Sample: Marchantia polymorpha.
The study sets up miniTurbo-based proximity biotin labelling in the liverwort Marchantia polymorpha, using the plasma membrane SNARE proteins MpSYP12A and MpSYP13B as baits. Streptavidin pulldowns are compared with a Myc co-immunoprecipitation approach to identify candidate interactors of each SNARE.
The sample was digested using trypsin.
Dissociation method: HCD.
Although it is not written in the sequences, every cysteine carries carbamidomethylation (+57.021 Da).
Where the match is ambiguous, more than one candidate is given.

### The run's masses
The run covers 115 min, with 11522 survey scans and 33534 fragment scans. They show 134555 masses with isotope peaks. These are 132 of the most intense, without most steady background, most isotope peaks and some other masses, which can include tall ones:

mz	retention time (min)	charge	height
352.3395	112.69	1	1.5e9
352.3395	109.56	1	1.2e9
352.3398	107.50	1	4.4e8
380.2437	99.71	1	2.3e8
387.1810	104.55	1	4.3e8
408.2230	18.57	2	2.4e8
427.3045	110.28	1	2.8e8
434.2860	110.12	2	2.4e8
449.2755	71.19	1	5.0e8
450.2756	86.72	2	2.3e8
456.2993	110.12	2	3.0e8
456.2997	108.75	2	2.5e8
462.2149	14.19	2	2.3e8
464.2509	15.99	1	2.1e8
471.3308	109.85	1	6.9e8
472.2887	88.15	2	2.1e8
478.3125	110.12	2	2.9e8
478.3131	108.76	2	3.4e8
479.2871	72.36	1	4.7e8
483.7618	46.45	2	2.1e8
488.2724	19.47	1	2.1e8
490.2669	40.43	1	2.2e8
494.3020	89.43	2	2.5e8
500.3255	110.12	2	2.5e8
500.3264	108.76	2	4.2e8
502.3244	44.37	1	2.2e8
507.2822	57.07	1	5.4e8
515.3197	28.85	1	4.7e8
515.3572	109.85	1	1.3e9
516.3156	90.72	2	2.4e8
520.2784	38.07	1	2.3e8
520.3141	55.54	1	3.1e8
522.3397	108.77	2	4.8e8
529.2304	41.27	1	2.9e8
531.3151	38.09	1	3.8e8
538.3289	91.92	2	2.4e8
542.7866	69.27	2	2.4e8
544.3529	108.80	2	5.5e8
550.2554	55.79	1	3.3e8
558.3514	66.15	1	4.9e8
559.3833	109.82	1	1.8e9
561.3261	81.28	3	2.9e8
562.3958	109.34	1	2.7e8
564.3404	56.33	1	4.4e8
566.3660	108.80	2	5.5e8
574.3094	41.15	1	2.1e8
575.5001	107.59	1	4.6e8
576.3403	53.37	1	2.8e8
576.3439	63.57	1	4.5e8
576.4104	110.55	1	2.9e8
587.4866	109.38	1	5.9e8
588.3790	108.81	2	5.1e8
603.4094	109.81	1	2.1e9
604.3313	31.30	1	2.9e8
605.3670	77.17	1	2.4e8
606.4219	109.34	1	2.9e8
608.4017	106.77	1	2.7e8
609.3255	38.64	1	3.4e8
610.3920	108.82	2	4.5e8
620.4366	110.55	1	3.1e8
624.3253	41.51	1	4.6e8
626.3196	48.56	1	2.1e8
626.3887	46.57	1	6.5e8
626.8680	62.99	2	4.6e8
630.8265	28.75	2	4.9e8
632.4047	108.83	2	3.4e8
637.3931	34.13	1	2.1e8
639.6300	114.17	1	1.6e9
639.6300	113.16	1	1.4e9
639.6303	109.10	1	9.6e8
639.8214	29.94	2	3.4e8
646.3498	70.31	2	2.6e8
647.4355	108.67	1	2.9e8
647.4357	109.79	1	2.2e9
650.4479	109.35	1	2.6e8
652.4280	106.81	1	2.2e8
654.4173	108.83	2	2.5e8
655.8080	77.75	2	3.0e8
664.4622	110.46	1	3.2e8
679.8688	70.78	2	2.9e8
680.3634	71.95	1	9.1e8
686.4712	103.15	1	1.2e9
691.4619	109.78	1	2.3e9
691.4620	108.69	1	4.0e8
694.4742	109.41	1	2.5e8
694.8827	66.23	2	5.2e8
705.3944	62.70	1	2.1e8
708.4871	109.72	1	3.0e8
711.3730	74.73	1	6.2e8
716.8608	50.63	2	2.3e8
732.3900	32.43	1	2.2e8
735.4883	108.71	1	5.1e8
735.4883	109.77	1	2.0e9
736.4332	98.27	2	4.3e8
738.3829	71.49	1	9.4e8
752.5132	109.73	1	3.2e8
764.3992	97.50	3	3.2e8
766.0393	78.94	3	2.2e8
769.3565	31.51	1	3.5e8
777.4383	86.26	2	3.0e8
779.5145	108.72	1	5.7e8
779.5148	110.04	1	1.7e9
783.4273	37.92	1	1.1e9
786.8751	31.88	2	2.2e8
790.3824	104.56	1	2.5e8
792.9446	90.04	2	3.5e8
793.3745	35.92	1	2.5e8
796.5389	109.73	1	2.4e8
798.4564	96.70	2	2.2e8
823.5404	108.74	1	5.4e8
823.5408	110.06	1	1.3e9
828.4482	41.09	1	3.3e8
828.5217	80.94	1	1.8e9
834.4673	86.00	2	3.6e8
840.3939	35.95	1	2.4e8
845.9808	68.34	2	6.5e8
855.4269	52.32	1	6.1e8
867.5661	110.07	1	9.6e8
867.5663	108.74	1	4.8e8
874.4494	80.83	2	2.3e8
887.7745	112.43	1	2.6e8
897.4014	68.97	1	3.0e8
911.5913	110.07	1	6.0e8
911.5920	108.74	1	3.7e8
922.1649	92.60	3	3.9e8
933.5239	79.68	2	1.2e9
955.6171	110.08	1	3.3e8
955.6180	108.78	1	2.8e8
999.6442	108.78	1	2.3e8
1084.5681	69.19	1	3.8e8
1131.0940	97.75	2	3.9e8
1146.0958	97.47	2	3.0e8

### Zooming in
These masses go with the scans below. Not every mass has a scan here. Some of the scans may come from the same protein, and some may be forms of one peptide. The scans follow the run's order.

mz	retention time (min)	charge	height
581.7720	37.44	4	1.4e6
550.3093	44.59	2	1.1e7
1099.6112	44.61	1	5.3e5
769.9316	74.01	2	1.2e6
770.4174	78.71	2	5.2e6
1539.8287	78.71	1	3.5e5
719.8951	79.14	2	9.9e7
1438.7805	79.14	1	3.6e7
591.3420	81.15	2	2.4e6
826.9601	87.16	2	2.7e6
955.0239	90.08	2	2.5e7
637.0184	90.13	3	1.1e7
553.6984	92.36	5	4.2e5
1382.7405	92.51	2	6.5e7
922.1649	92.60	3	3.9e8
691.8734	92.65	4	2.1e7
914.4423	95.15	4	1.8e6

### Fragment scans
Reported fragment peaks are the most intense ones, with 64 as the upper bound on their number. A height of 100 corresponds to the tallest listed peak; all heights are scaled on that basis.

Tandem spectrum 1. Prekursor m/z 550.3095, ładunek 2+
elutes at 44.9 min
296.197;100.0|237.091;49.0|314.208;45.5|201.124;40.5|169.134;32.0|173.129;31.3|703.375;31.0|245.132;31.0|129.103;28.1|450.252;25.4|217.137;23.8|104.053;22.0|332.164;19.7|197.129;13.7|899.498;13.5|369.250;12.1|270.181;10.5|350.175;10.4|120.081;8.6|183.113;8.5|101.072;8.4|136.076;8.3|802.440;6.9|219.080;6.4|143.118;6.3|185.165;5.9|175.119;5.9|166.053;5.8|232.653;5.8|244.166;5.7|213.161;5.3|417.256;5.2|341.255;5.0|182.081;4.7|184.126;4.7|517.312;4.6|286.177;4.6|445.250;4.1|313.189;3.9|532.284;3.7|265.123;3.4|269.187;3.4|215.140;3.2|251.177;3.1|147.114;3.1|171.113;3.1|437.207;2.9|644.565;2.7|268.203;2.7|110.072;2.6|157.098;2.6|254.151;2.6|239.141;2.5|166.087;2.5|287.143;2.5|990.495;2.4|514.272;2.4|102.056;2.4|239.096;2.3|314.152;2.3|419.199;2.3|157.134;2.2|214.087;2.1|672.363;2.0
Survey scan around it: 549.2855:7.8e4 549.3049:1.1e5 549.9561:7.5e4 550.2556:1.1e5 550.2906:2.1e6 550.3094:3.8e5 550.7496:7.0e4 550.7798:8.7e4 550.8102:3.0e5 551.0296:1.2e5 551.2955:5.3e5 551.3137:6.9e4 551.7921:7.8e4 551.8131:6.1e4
Ion assignments: 175.119 = y1 +R | 517.312 = y5 | 703.375 = y7 +GE | 802.440 = y8 +V | 899.498 = y9 +P | 450.252 = y9^2+ | 201.124 = b2 +TV | 183.113 = b2-H2O | 173.129 = a2 | 270.181 = a3 | 254.151 = int PVG | 286.177 = int ATL | 296.197 = int VPV | 102.056 = immonium E
Putative IDs:
1. TVPVGEATLGR | 0.99
Source protein: ATP synthase subunit beta, chloroplastic (atpB, P06284)

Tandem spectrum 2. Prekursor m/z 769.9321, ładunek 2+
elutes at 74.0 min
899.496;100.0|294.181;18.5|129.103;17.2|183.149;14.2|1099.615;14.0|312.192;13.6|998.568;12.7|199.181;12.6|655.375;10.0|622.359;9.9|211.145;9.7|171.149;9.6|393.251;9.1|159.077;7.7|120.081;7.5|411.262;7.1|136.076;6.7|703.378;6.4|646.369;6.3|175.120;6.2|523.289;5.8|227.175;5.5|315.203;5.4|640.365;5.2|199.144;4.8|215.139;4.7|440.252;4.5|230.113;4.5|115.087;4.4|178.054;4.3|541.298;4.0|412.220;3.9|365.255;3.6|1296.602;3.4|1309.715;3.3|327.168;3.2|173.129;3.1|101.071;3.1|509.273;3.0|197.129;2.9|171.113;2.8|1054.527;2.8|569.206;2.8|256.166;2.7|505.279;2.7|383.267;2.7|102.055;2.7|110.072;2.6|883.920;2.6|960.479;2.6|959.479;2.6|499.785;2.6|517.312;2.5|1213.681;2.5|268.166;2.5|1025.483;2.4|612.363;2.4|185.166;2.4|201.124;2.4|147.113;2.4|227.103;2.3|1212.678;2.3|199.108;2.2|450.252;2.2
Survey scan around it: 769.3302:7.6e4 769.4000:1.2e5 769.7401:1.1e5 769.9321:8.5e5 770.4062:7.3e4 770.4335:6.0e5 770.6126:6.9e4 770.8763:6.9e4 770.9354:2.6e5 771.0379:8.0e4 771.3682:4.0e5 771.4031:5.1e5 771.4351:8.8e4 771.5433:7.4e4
Against scan 1, this peptide measures about 439.25 Da heavier. Recurring here: that scan's y1, y5, y7, y9 and y9^2+. Moved by the same mass: scan 1's b2 to 640.365 (b7 here).
Ion assignments: 175.120 = y1 +R | 517.312 = y5 | 703.378 = y7 +GE | 899.496 = y9 +PV | 450.252 = y9^2+ | 998.568 = y10 +V | 499.785 = y10^2+ | 1099.615 = y11 +T | 655.375 = y13^2+ +PL | 159.077 = b2 +TG | 230.113 = b3 +A | 327.168 = b4 +P | 440.252 = b5 +L | 541.298 = b6 +T | 640.365 = b7 +V | 646.369 = y13-H2O^2+ | 523.289 = b6-H2O | 622.359 = b7-H2O | 171.113 = int LG | 173.129 = int TV-CO | 183.149 = int PL-CO | 197.129 = int VP | 201.124 = int TV | 211.145 = int PL | 215.139 = int LT | 294.181 = int PLT-H2O | 312.192 = int PLT | 411.262 = int PLTV | 102.055 = immonium E
Putative IDs:
1. TGAPLTVPVGEATLGR | 0.99
Source protein: ATP synthase subunit beta, chloroplastic (atpB, P06284)

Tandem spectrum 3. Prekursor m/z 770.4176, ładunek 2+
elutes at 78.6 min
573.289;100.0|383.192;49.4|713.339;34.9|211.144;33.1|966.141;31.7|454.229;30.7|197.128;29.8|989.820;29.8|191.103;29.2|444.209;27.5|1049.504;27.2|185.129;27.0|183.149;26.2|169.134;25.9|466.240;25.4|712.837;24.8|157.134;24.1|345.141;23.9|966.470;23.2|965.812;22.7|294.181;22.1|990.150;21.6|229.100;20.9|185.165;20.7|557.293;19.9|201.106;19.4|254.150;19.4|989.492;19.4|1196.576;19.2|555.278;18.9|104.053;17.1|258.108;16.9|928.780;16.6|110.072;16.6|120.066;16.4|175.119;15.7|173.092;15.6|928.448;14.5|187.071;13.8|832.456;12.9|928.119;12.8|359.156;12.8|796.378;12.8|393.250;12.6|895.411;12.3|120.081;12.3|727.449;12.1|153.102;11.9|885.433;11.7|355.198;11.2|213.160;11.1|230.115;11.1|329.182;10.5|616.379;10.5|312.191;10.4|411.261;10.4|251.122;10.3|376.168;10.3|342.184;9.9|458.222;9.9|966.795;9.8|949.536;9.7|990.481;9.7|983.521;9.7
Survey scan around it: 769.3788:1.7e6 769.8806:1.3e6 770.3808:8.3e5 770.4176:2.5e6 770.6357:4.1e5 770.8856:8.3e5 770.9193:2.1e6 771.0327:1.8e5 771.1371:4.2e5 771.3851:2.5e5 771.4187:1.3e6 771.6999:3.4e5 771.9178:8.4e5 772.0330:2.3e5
Ion assignments: 120.066 = y1 +T | 191.103 = y2 +A | 573.289 = y6 | 213.160 = b2 +VI | 557.293 = b6 | 173.092 = y2-H2O | 359.156 = y4-H2O | 458.222 = y5-H2O | 555.278 = y6-H2O | 949.536 = b10-H2O | 185.165 = a2 | 230.115 = int TGA | 254.150 = int PVG | 258.108 = int GEA | 294.181 = int PLT-H2O | 312.191 = int PLT | 345.141 = int DTGA | 383.192 = int PVGE | 411.261 = int PLTV | 454.229 = int PVGEA
Putative IDs:
1. VIDTGAPLTVPVGEAT | 0.90
Source protein: ATP synthase subunit beta, chloroplastic (atpB, P06284)

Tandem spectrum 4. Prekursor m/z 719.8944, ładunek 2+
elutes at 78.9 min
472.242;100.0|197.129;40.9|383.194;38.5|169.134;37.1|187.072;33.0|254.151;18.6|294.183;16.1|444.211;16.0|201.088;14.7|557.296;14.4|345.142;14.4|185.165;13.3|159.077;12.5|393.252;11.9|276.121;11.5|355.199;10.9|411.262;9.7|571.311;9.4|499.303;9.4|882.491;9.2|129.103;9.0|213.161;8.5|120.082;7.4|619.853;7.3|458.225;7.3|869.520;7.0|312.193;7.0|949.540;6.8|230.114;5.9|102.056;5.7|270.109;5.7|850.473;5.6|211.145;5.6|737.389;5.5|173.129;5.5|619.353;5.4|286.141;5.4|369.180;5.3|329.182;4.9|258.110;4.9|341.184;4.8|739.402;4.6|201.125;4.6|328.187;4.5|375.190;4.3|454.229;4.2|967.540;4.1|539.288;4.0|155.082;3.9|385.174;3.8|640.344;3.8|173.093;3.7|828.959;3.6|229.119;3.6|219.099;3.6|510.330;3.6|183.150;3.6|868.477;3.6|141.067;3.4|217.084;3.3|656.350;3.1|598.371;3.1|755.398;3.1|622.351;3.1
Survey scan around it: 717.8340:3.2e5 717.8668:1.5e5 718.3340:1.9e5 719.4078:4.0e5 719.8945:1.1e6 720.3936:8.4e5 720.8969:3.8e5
Compared with scan 3, the neutral mass is about 101.05 Da lighter. Shared peaks include scan 3's b2 and b6. Moved by the same mass: scan 3's y6 to 472.242 (y5 here).
Ion assignments: 219.099 = y2 +EA | 276.121 = y3 +G | 375.190 = y4 +V | 472.242 = y5 +P | 571.311 = y6 +V | 882.491 = y9 +PLT | 213.161 = b2 +VI | 328.187 = b3 +D | 557.296 = b6 +TGA | 868.477 = b9 +PLT | 967.540 = b10 +V | 201.088 = y2-H2O | 258.110 = y3-H2O | 454.229 = y5-H2O | 539.288 = b6-H2O | 850.473 = b9-H2O | 949.540 = b10-H2O | 185.165 = a2 | 230.114 = int TGA | 254.151 = int PVG | 286.141 = int VGE | 294.183 = int PLT-H2O | 312.193 = int PLT | 345.142 = int DTGA | 383.194 = int PVGE | 411.262 = int PLTV | 102.056 = immonium E
Putative IDs:
1. VIDTGAPLTVPVGEA | 0.99
Source protein: ATP synthase subunit beta, chloroplastic (atpB, P06284)

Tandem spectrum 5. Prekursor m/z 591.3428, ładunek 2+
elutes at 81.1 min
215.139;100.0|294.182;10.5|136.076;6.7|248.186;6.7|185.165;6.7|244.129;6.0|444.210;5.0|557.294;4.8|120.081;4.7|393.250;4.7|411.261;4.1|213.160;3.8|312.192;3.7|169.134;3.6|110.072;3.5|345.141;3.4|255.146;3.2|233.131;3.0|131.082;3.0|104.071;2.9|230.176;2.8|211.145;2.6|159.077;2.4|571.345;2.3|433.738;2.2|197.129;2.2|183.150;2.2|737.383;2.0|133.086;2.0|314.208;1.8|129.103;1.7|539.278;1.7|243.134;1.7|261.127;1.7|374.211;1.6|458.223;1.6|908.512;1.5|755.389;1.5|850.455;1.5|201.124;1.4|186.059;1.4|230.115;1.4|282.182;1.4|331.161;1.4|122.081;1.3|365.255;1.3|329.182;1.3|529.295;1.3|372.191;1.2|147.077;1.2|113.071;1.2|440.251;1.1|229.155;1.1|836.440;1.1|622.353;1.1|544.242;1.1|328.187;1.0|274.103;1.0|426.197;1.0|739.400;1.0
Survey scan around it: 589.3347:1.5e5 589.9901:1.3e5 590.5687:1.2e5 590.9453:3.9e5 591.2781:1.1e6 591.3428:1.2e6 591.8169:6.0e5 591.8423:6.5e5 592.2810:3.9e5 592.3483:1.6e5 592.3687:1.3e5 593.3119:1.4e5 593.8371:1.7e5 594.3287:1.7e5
Relative to scan 4, the neutral mass is about 257.10 Da lighter. Recurring here: scan 4's b2, b3 and b6. Shifted by that mass: that scan's y5 to 215.139 (y2 here), y6 to 314.208 (y3 here).
Ion assignments: 215.139 = y2 +PV | 314.208 = y3 +V | 213.160 = b2 +VI | 328.187 = b3 +D | 557.294 = b6 +TGA | 197.129 = y2-H2O | 539.278 = b6-H2O | 185.165 = a2 | 529.295 = a6 | 131.082 = int TG-CO | 159.077 = int TG | 183.150 = int PL-CO | 201.124 = int TV | 211.145 = int PL | 230.115 = int TGA | 274.103 = int DTG | 282.182 = int APL | 294.182 = int PLT-H2O | 312.192 = int PLT | 345.141 = int DTGA | 411.261 = int PLTV
Putative IDs:
1. VIDTGAPLTVPV | 0.70
Source protein: ATP synthase subunit beta, chloroplastic (atpB, P06284), if the peptide is right

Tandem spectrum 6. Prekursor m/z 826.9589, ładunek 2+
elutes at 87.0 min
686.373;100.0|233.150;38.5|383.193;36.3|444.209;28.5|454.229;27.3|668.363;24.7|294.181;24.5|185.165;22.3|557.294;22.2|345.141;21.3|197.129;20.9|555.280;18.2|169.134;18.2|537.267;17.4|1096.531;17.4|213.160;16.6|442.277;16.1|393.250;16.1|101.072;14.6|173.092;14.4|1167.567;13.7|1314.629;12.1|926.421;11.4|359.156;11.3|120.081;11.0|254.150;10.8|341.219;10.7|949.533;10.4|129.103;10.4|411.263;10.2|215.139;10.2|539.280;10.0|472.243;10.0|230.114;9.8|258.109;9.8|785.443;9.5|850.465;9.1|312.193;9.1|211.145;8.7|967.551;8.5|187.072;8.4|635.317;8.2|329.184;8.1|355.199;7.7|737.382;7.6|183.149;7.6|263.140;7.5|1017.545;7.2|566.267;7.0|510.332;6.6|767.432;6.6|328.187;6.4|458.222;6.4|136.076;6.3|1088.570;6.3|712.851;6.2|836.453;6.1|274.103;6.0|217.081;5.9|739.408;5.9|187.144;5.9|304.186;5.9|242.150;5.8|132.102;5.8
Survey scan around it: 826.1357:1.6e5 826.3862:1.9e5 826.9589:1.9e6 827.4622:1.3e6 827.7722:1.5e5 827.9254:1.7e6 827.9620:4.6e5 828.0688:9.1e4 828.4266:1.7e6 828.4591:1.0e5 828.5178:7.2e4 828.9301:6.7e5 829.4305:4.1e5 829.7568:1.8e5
Against scan 3, this peptide measures about 113.08 Da heavier. The peaks in common include that scan's b2 and b6. Shifted by that mass: that scan's y1 to 233.150 (y2 here), y2 to 304.186 (y3 here), y6 to 686.373 (y7 here).
Ion assignments: 132.102 = y1 +L | 233.150 = y2 +T | 304.186 = y3 +A | 686.373 = y7 | 785.443 = y8 +V | 213.160 = b2 +VI | 328.187 = b3 +D | 557.294 = b6 +TGA | 767.432 = b8 +PL | 967.551 = b10 +TV | 215.139 = y2-H2O | 472.243 = y5-H2O | 668.363 = y7-H2O | 539.280 = b6-H2O | 850.465 = b9-H2O | 949.533 = b10-H2O | 185.165 = a2 | 230.114 = int TGA | 254.150 = int PVG | 258.109 = int GEA | 274.103 = int DTG | 294.181 = int PLT-H2O | 312.193 = int PLT | 345.141 = int DTGA | 359.156 = int GEAT | 383.193 = int PVGE | 411.263 = int PLTV | 454.229 = int PVGEA | 555.280 = int PVGEAT
Putative IDs:
1. VIDTGAPLTVPVGEATL | 0.99
Source protein: ATP synthase subunit beta, chloroplastic (atpB, P06284)

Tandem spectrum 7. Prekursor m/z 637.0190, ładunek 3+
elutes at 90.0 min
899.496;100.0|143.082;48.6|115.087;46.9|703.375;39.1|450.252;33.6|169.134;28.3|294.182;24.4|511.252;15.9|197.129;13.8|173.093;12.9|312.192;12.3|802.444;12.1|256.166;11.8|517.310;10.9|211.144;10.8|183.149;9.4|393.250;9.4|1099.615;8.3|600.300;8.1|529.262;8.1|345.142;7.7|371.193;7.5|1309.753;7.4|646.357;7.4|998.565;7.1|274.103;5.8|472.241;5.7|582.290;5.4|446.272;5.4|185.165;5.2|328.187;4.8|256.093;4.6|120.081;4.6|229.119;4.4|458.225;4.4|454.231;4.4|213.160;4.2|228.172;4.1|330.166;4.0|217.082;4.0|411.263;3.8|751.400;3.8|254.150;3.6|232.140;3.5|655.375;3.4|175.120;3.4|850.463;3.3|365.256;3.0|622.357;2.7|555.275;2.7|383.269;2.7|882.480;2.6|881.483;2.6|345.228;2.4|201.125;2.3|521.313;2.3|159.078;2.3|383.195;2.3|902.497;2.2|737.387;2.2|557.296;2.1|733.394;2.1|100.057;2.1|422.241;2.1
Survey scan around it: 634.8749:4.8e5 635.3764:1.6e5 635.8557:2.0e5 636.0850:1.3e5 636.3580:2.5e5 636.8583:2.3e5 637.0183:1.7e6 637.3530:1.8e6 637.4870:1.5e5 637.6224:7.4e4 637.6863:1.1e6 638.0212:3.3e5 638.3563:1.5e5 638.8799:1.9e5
Against scan 2, this peptide measures about 370.19 Da heavier. Shared peaks include scan 2's y1, y5, y7, y9, y9^2+, y10, y11 and y13^2+. Shifted by that mass: scan 2's b2 to 529.262 (b5 here), b3 to 600.300 (b6 here).
Ion assignments: 175.120 = y1 +R | 232.140 = y2 +G | 345.228 = y3 +L | 446.272 = y4 +T | 517.310 = y5 +A | 646.357 = y6 +E | 703.375 = y7 +G | 802.444 = y8 +V | 899.496 = y9 +P | 450.252 = y9^2+ | 998.565 = y10 +V | 1099.615 = y11 +T | 1309.753 = y13 +PL | 655.375 = y13^2+ | 143.082 = b1 +[Carbamyl]-V | 256.166 = b2 +I | 371.193 = b3 +D | 472.241 = b4 +T | 529.262 = b5 +G | 600.300 = b6 +A | 881.483 = y9-H2O | 454.231 = b4-H2O | 511.252 = b5-H2O | 582.290 = b6-H2O | 115.087 = a1 | 228.172 = a2 | 159.078 = int TG | 169.134 = int VP-CO | 173.093 = int AT | 183.149 = int PL-CO | 197.129 = int VP | 201.125 = int TV | 211.144 = int PL | 217.082 = int DT | 229.119 = int ID | 254.150 = int PVG | 256.093 = int DTG-H2O | 274.103 = int DTG | 294.182 = int PLT-H2O | 312.192 = int PLT | 330.166 = int IDT | 345.142 = int DTGA | 383.195 = int PVGE | 411.263 = int PLTV | 555.275 = int PVGEAT | 882.480 = y9-H2O M+1
Putative IDs:
1. [Carbamyl]-VIDTGAPLTVPVGEATLGR | 0.85
Source protein: ATP synthase subunit beta, chloroplastic (atpB, P06284)

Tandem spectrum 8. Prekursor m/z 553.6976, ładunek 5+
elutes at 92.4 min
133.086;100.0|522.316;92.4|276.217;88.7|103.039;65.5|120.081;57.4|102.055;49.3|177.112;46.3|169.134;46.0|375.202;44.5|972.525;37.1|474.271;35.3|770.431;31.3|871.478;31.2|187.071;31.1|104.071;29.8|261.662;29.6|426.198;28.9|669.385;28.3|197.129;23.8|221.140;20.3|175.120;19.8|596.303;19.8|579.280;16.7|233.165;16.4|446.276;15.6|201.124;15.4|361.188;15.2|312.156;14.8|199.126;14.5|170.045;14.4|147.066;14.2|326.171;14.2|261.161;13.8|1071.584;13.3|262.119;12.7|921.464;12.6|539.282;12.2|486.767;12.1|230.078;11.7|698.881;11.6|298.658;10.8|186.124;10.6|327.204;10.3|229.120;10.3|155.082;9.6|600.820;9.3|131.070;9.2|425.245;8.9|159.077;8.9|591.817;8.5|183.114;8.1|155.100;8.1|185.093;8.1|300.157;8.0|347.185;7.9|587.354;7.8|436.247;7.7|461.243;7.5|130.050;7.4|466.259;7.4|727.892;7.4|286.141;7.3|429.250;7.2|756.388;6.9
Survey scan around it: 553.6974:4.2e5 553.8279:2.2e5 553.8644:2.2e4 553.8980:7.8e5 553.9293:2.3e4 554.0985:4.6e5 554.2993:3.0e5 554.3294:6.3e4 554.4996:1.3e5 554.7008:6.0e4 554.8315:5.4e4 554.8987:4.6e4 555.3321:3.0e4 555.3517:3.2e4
Ion assignments: 175.120 = y1 +R | 522.316 = y4 +PIH | 261.662 = y4^2+ | 669.385 = y5 +F | 770.431 = y6 +T | 871.478 = y7 +T | 436.247 = y7^2+ | 972.525 = y8 +T | 486.767 = y8^2+ | 1071.584 = y9 +V | 600.820 = y10^2+ +E | 698.881 = y12^2+ +PV | 466.259 = y12^3+ | 261.161 = b2 +IF | 375.202 = b3 +N | 474.271 = b4 +V | 587.354 = b5 +L | 591.817 = y10-H2O^2+ | 756.388 = b7-NH3 | 233.165 = a2 | 446.276 = a4 | 300.157 = int LGE | 312.156 = int PVD | 326.171 = int EPV | 327.204 = int NVL | 361.188 = int FNV | 426.198 = int PVDN | 539.282 = int PVDNL | 596.303 = int PVDNLG | 102.055 = immonium E | 120.081 = immonium F
Putative IDs:
1. IFNVLGEPVDNLGPVEVTTTFPIHR | 0.99
Source protein: ATP synthase subunit beta, chloroplastic (atpB, P06284)

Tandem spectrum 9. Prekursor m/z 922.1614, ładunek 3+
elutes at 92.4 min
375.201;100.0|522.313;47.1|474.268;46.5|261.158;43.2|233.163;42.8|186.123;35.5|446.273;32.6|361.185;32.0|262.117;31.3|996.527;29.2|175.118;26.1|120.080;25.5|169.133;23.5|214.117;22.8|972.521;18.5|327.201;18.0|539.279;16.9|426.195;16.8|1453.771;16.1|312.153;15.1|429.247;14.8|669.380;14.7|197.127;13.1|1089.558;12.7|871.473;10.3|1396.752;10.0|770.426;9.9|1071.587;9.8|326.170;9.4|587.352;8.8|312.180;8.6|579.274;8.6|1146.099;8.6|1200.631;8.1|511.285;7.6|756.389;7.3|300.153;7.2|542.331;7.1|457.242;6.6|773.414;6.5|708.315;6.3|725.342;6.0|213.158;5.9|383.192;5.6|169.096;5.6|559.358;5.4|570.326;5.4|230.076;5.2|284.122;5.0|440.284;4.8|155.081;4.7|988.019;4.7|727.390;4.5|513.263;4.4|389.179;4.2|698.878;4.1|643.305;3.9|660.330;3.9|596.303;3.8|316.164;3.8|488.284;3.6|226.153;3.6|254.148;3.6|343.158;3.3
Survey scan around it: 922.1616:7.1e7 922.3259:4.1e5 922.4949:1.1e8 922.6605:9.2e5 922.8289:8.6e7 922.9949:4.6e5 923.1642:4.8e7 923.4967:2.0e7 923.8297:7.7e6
Same neutral mass as scan 8, at another charge and at about the same time. Shared peaks include that scan's y1, y4, y5, y6, y7, y8, y9 and y12^2+.
Ion assignments: 175.118 = y1 +R | 312.180 = y2 +H | 522.313 = y4 +PI | 669.380 = y5 +F | 770.426 = y6 +T | 871.473 = y7 +T | 972.521 = y8 +T | 1071.587 = y9 +V | 1200.631 = y10 +E | 1396.752 = y12 +PV | 698.878 = y12^2+ | 1453.771 = y13 +G | 727.390 = y13^2+ | 996.527 = y18^2+ | 1089.558 = y20^2+ +GE | 1146.099 = y21^2+ +L | 261.158 = b2 +IF | 375.201 = b3 +N | 474.268 = b4 +V | 587.352 = b5 +L | 773.414 = b7 +GE | 988.019 = y18-NH3^2+ | 457.242 = b4-NH3 | 570.326 = b5-NH3 | 756.389 = b7-NH3 | 233.163 = a2 | 446.273 = a4 | 559.358 = a5 | 155.081 = int GP | 169.133 = int PV-CO | 186.123 = int NV-CO | 197.127 = int PV | 213.158 = int VL | 214.117 = int NV | 230.076 = int DN | 254.148 = int GPV | 262.117 = int FN | 284.122 = int GEP | 300.153 = int LGE | 312.153 = int PVD | 326.170 = int EPV | 327.201 = int NVL | 343.158 = int DNL | 361.185 = int FNV | 383.192 = int GEPV | 426.195 = int PVDN | 539.279 = int PVDNL | 596.303 = int PVDNLG | 120.080 = immonium F
Putative IDs:
1. IFNVLGEPVDNLGPVEVTTTFPIHR | 0.99
Source protein: ATP synthase subunit beta, chloroplastic (atpB, P06284)

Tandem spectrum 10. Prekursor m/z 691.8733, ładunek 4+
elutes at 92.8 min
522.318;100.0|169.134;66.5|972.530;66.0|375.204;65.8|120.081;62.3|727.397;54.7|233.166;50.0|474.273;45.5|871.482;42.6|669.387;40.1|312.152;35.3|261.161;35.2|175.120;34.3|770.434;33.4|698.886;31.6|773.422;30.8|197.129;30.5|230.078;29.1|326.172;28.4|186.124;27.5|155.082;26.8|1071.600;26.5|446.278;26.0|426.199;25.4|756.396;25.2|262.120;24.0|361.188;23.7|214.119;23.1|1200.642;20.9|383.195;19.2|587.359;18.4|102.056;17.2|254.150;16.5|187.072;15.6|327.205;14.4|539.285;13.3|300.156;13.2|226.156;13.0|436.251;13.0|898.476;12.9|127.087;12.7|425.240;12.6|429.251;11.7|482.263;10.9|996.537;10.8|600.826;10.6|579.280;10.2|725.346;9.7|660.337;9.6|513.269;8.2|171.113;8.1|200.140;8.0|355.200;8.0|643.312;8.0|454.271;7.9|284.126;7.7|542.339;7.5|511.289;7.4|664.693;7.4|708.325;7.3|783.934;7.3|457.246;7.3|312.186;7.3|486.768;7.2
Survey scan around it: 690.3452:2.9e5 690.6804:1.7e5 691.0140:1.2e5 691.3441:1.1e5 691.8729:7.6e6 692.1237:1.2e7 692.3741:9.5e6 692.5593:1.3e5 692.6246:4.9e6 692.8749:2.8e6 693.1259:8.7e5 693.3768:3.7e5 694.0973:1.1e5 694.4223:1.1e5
The same neutral mass as scan 9, at another charge and at about the same time. Shared peaks include that scan's y6, y7, y8, y9, y10, y12^2+, y13^2+ and y18^2+.
Ion assignments: 175.120 = y1 +R | 522.318 = y4 +PIH | 669.387 = y5 +F | 770.434 = y6 +T | 871.482 = y7 +T | 972.530 = y8 +T | 486.768 = y8^2+ | 1071.600 = y9 +V | 1200.642 = y10 +E | 600.826 = y10^2+ | 698.886 = y12^2+ +PV | 727.397 = y13^2+ +G | 783.934 = y14^2+ +L | 898.476 = y16^2+ +DN | 996.537 = y18^2+ +PV | 664.693 = y18^3+ | 261.161 = b2 +IF | 375.204 = b3 +N | 474.273 = b4 +V | 587.359 = b5 +L | 773.422 = b7 +GE | 457.246 = b4-NH3 | 756.396 = b7-NH3 | 233.166 = a2 | 446.278 = a4 | 127.087 = int GP-CO | 155.082 = int GP | 169.134 = int PV-CO | 171.113 = int LG | 186.124 = int NV-CO | 187.072 = int GE | 197.129 = int PV | 214.119 = int NV | 230.078 = int DN | 254.150 = int GPV | 262.120 = int FN | 284.126 = int GEP | 300.156 = int LGE | 326.172 = int EPV | 327.205 = int NVL | 361.188 = int FNV | 383.195 = int GEPV | 425.240 = int PVEV | 426.199 = int PVDN | 539.285 = int PVDNL | 102.056 = immonium E | 120.081 = immonium F
Putative IDs:
1. IFNVLGEPVDNLGPVEVTTTFPIHR | 0.99
Source protein: ATP synthase subunit beta, chloroplastic (atpB, P06284)

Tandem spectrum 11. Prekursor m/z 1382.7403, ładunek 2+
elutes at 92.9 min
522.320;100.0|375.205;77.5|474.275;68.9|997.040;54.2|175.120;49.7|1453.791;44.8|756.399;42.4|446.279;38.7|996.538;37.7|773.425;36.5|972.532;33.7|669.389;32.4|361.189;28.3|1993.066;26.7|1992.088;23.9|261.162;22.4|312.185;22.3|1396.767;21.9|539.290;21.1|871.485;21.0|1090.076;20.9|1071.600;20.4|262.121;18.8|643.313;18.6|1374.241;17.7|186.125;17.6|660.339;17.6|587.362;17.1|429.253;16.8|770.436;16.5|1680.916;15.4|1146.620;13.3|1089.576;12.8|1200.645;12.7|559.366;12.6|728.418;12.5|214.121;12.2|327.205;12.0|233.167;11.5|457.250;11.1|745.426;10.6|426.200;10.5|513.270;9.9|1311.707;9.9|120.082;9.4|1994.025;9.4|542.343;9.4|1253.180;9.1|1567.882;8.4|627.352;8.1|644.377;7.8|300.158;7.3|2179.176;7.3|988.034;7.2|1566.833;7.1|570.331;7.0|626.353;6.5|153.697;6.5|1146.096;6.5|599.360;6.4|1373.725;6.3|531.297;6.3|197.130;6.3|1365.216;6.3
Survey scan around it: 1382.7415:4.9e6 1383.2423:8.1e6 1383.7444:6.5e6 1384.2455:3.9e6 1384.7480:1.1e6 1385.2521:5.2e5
The same neutral mass as scan 10, at another charge and at about the same time. Shared peaks include scan 10's y4, y5, y6, y7, y8, y9, y10 and y18^2+.
Ion assignments: 175.120 = y1 +R | 522.320 = y4 +PIH | 669.389 = y5 +F | 770.436 = y6 +T | 871.485 = y7 +T | 972.532 = y8 +T | 1071.600 = y9 +V | 1200.645 = y10 +E | 1396.767 = y12 +PV | 1453.791 = y13 +G | 1680.916 = y15 +NL | 996.538 = y18^2+ +PVD | 1089.576 = y20^2+ +GE | 261.162 = b2 +IF | 375.205 = b3 +N | 474.275 = b4 +V | 587.362 = b5 +L | 644.377 = b6 +G | 773.425 = b7 +E | 1311.707 = b12 | 988.034 = y18-NH3^2+ | 457.250 = b4-NH3 | 570.331 = b5-NH3 | 627.352 = b6-NH3 | 756.399 = b7-NH3 | 233.167 = a2 | 446.279 = a4 | 559.366 = a5 | 745.426 = a7 | 1374.241 = precursor-NH3^2+ | 186.125 = int NV-CO | 197.130 = int PV | 214.121 = int NV | 262.121 = int FN | 300.158 = int LGE | 327.205 = int NVL | 361.189 = int FNV | 426.200 = int PVDN | 539.290 = int PVDNL | 120.082 = immonium F | 997.040 = y18^2+ M+1 | 1090.076 = y20^2+ M+1
Putative IDs:
1. IFNVLGEPVDNLGPVEVTTTFPIHR | 0.99
Source protein: ATP synthase subunit beta, chloroplastic (atpB, P06284)

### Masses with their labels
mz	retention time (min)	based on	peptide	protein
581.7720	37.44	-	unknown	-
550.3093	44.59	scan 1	TVPVGEATLGR	atpB
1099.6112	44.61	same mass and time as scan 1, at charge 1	TVPVGEATLGR	atpB
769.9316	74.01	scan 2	TGAPLTVPVGEATLGR	atpB
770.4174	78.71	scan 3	VIDTGAPLTVPVGEAT	atpB
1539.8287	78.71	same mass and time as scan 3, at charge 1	VIDTGAPLTVPVGEAT	atpB
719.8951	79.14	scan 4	VIDTGAPLTVPVGEA	atpB
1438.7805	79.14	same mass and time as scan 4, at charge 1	VIDTGAPLTVPVGEA	atpB
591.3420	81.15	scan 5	VIDTGAPLTVPV (uncertain)	atpB, if the peptide is right
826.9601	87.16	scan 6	VIDTGAPLTVPVGEATL	atpB
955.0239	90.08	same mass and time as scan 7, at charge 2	[Carbamyl]-VIDTGAPLTVPVGEATLGR	atpB
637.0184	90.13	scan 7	[Carbamyl]-VIDTGAPLTVPVGEATLGR	atpB
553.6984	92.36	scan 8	IFNVLGEPVDNLGPVEVTTTFPIHR	atpB
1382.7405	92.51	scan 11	IFNVLGEPVDNLGPVEVTTTFPIHR	atpB
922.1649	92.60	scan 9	IFNVLGEPVDNLGPVEVTTTFPIHR	atpB
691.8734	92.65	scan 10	IFNVLGEPVDNLGPVEVTTTFPIHR	atpB
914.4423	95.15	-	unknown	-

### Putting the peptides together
- Scans 1, 2, 3, 4, 6, 7, 8, 9, 10 and 11: 7 peptides of ATP synthase subunit beta, chloroplastic (atpB, P06284). These scans cover residues 89-132 of its 492 residues. Scan 5 may belong here too.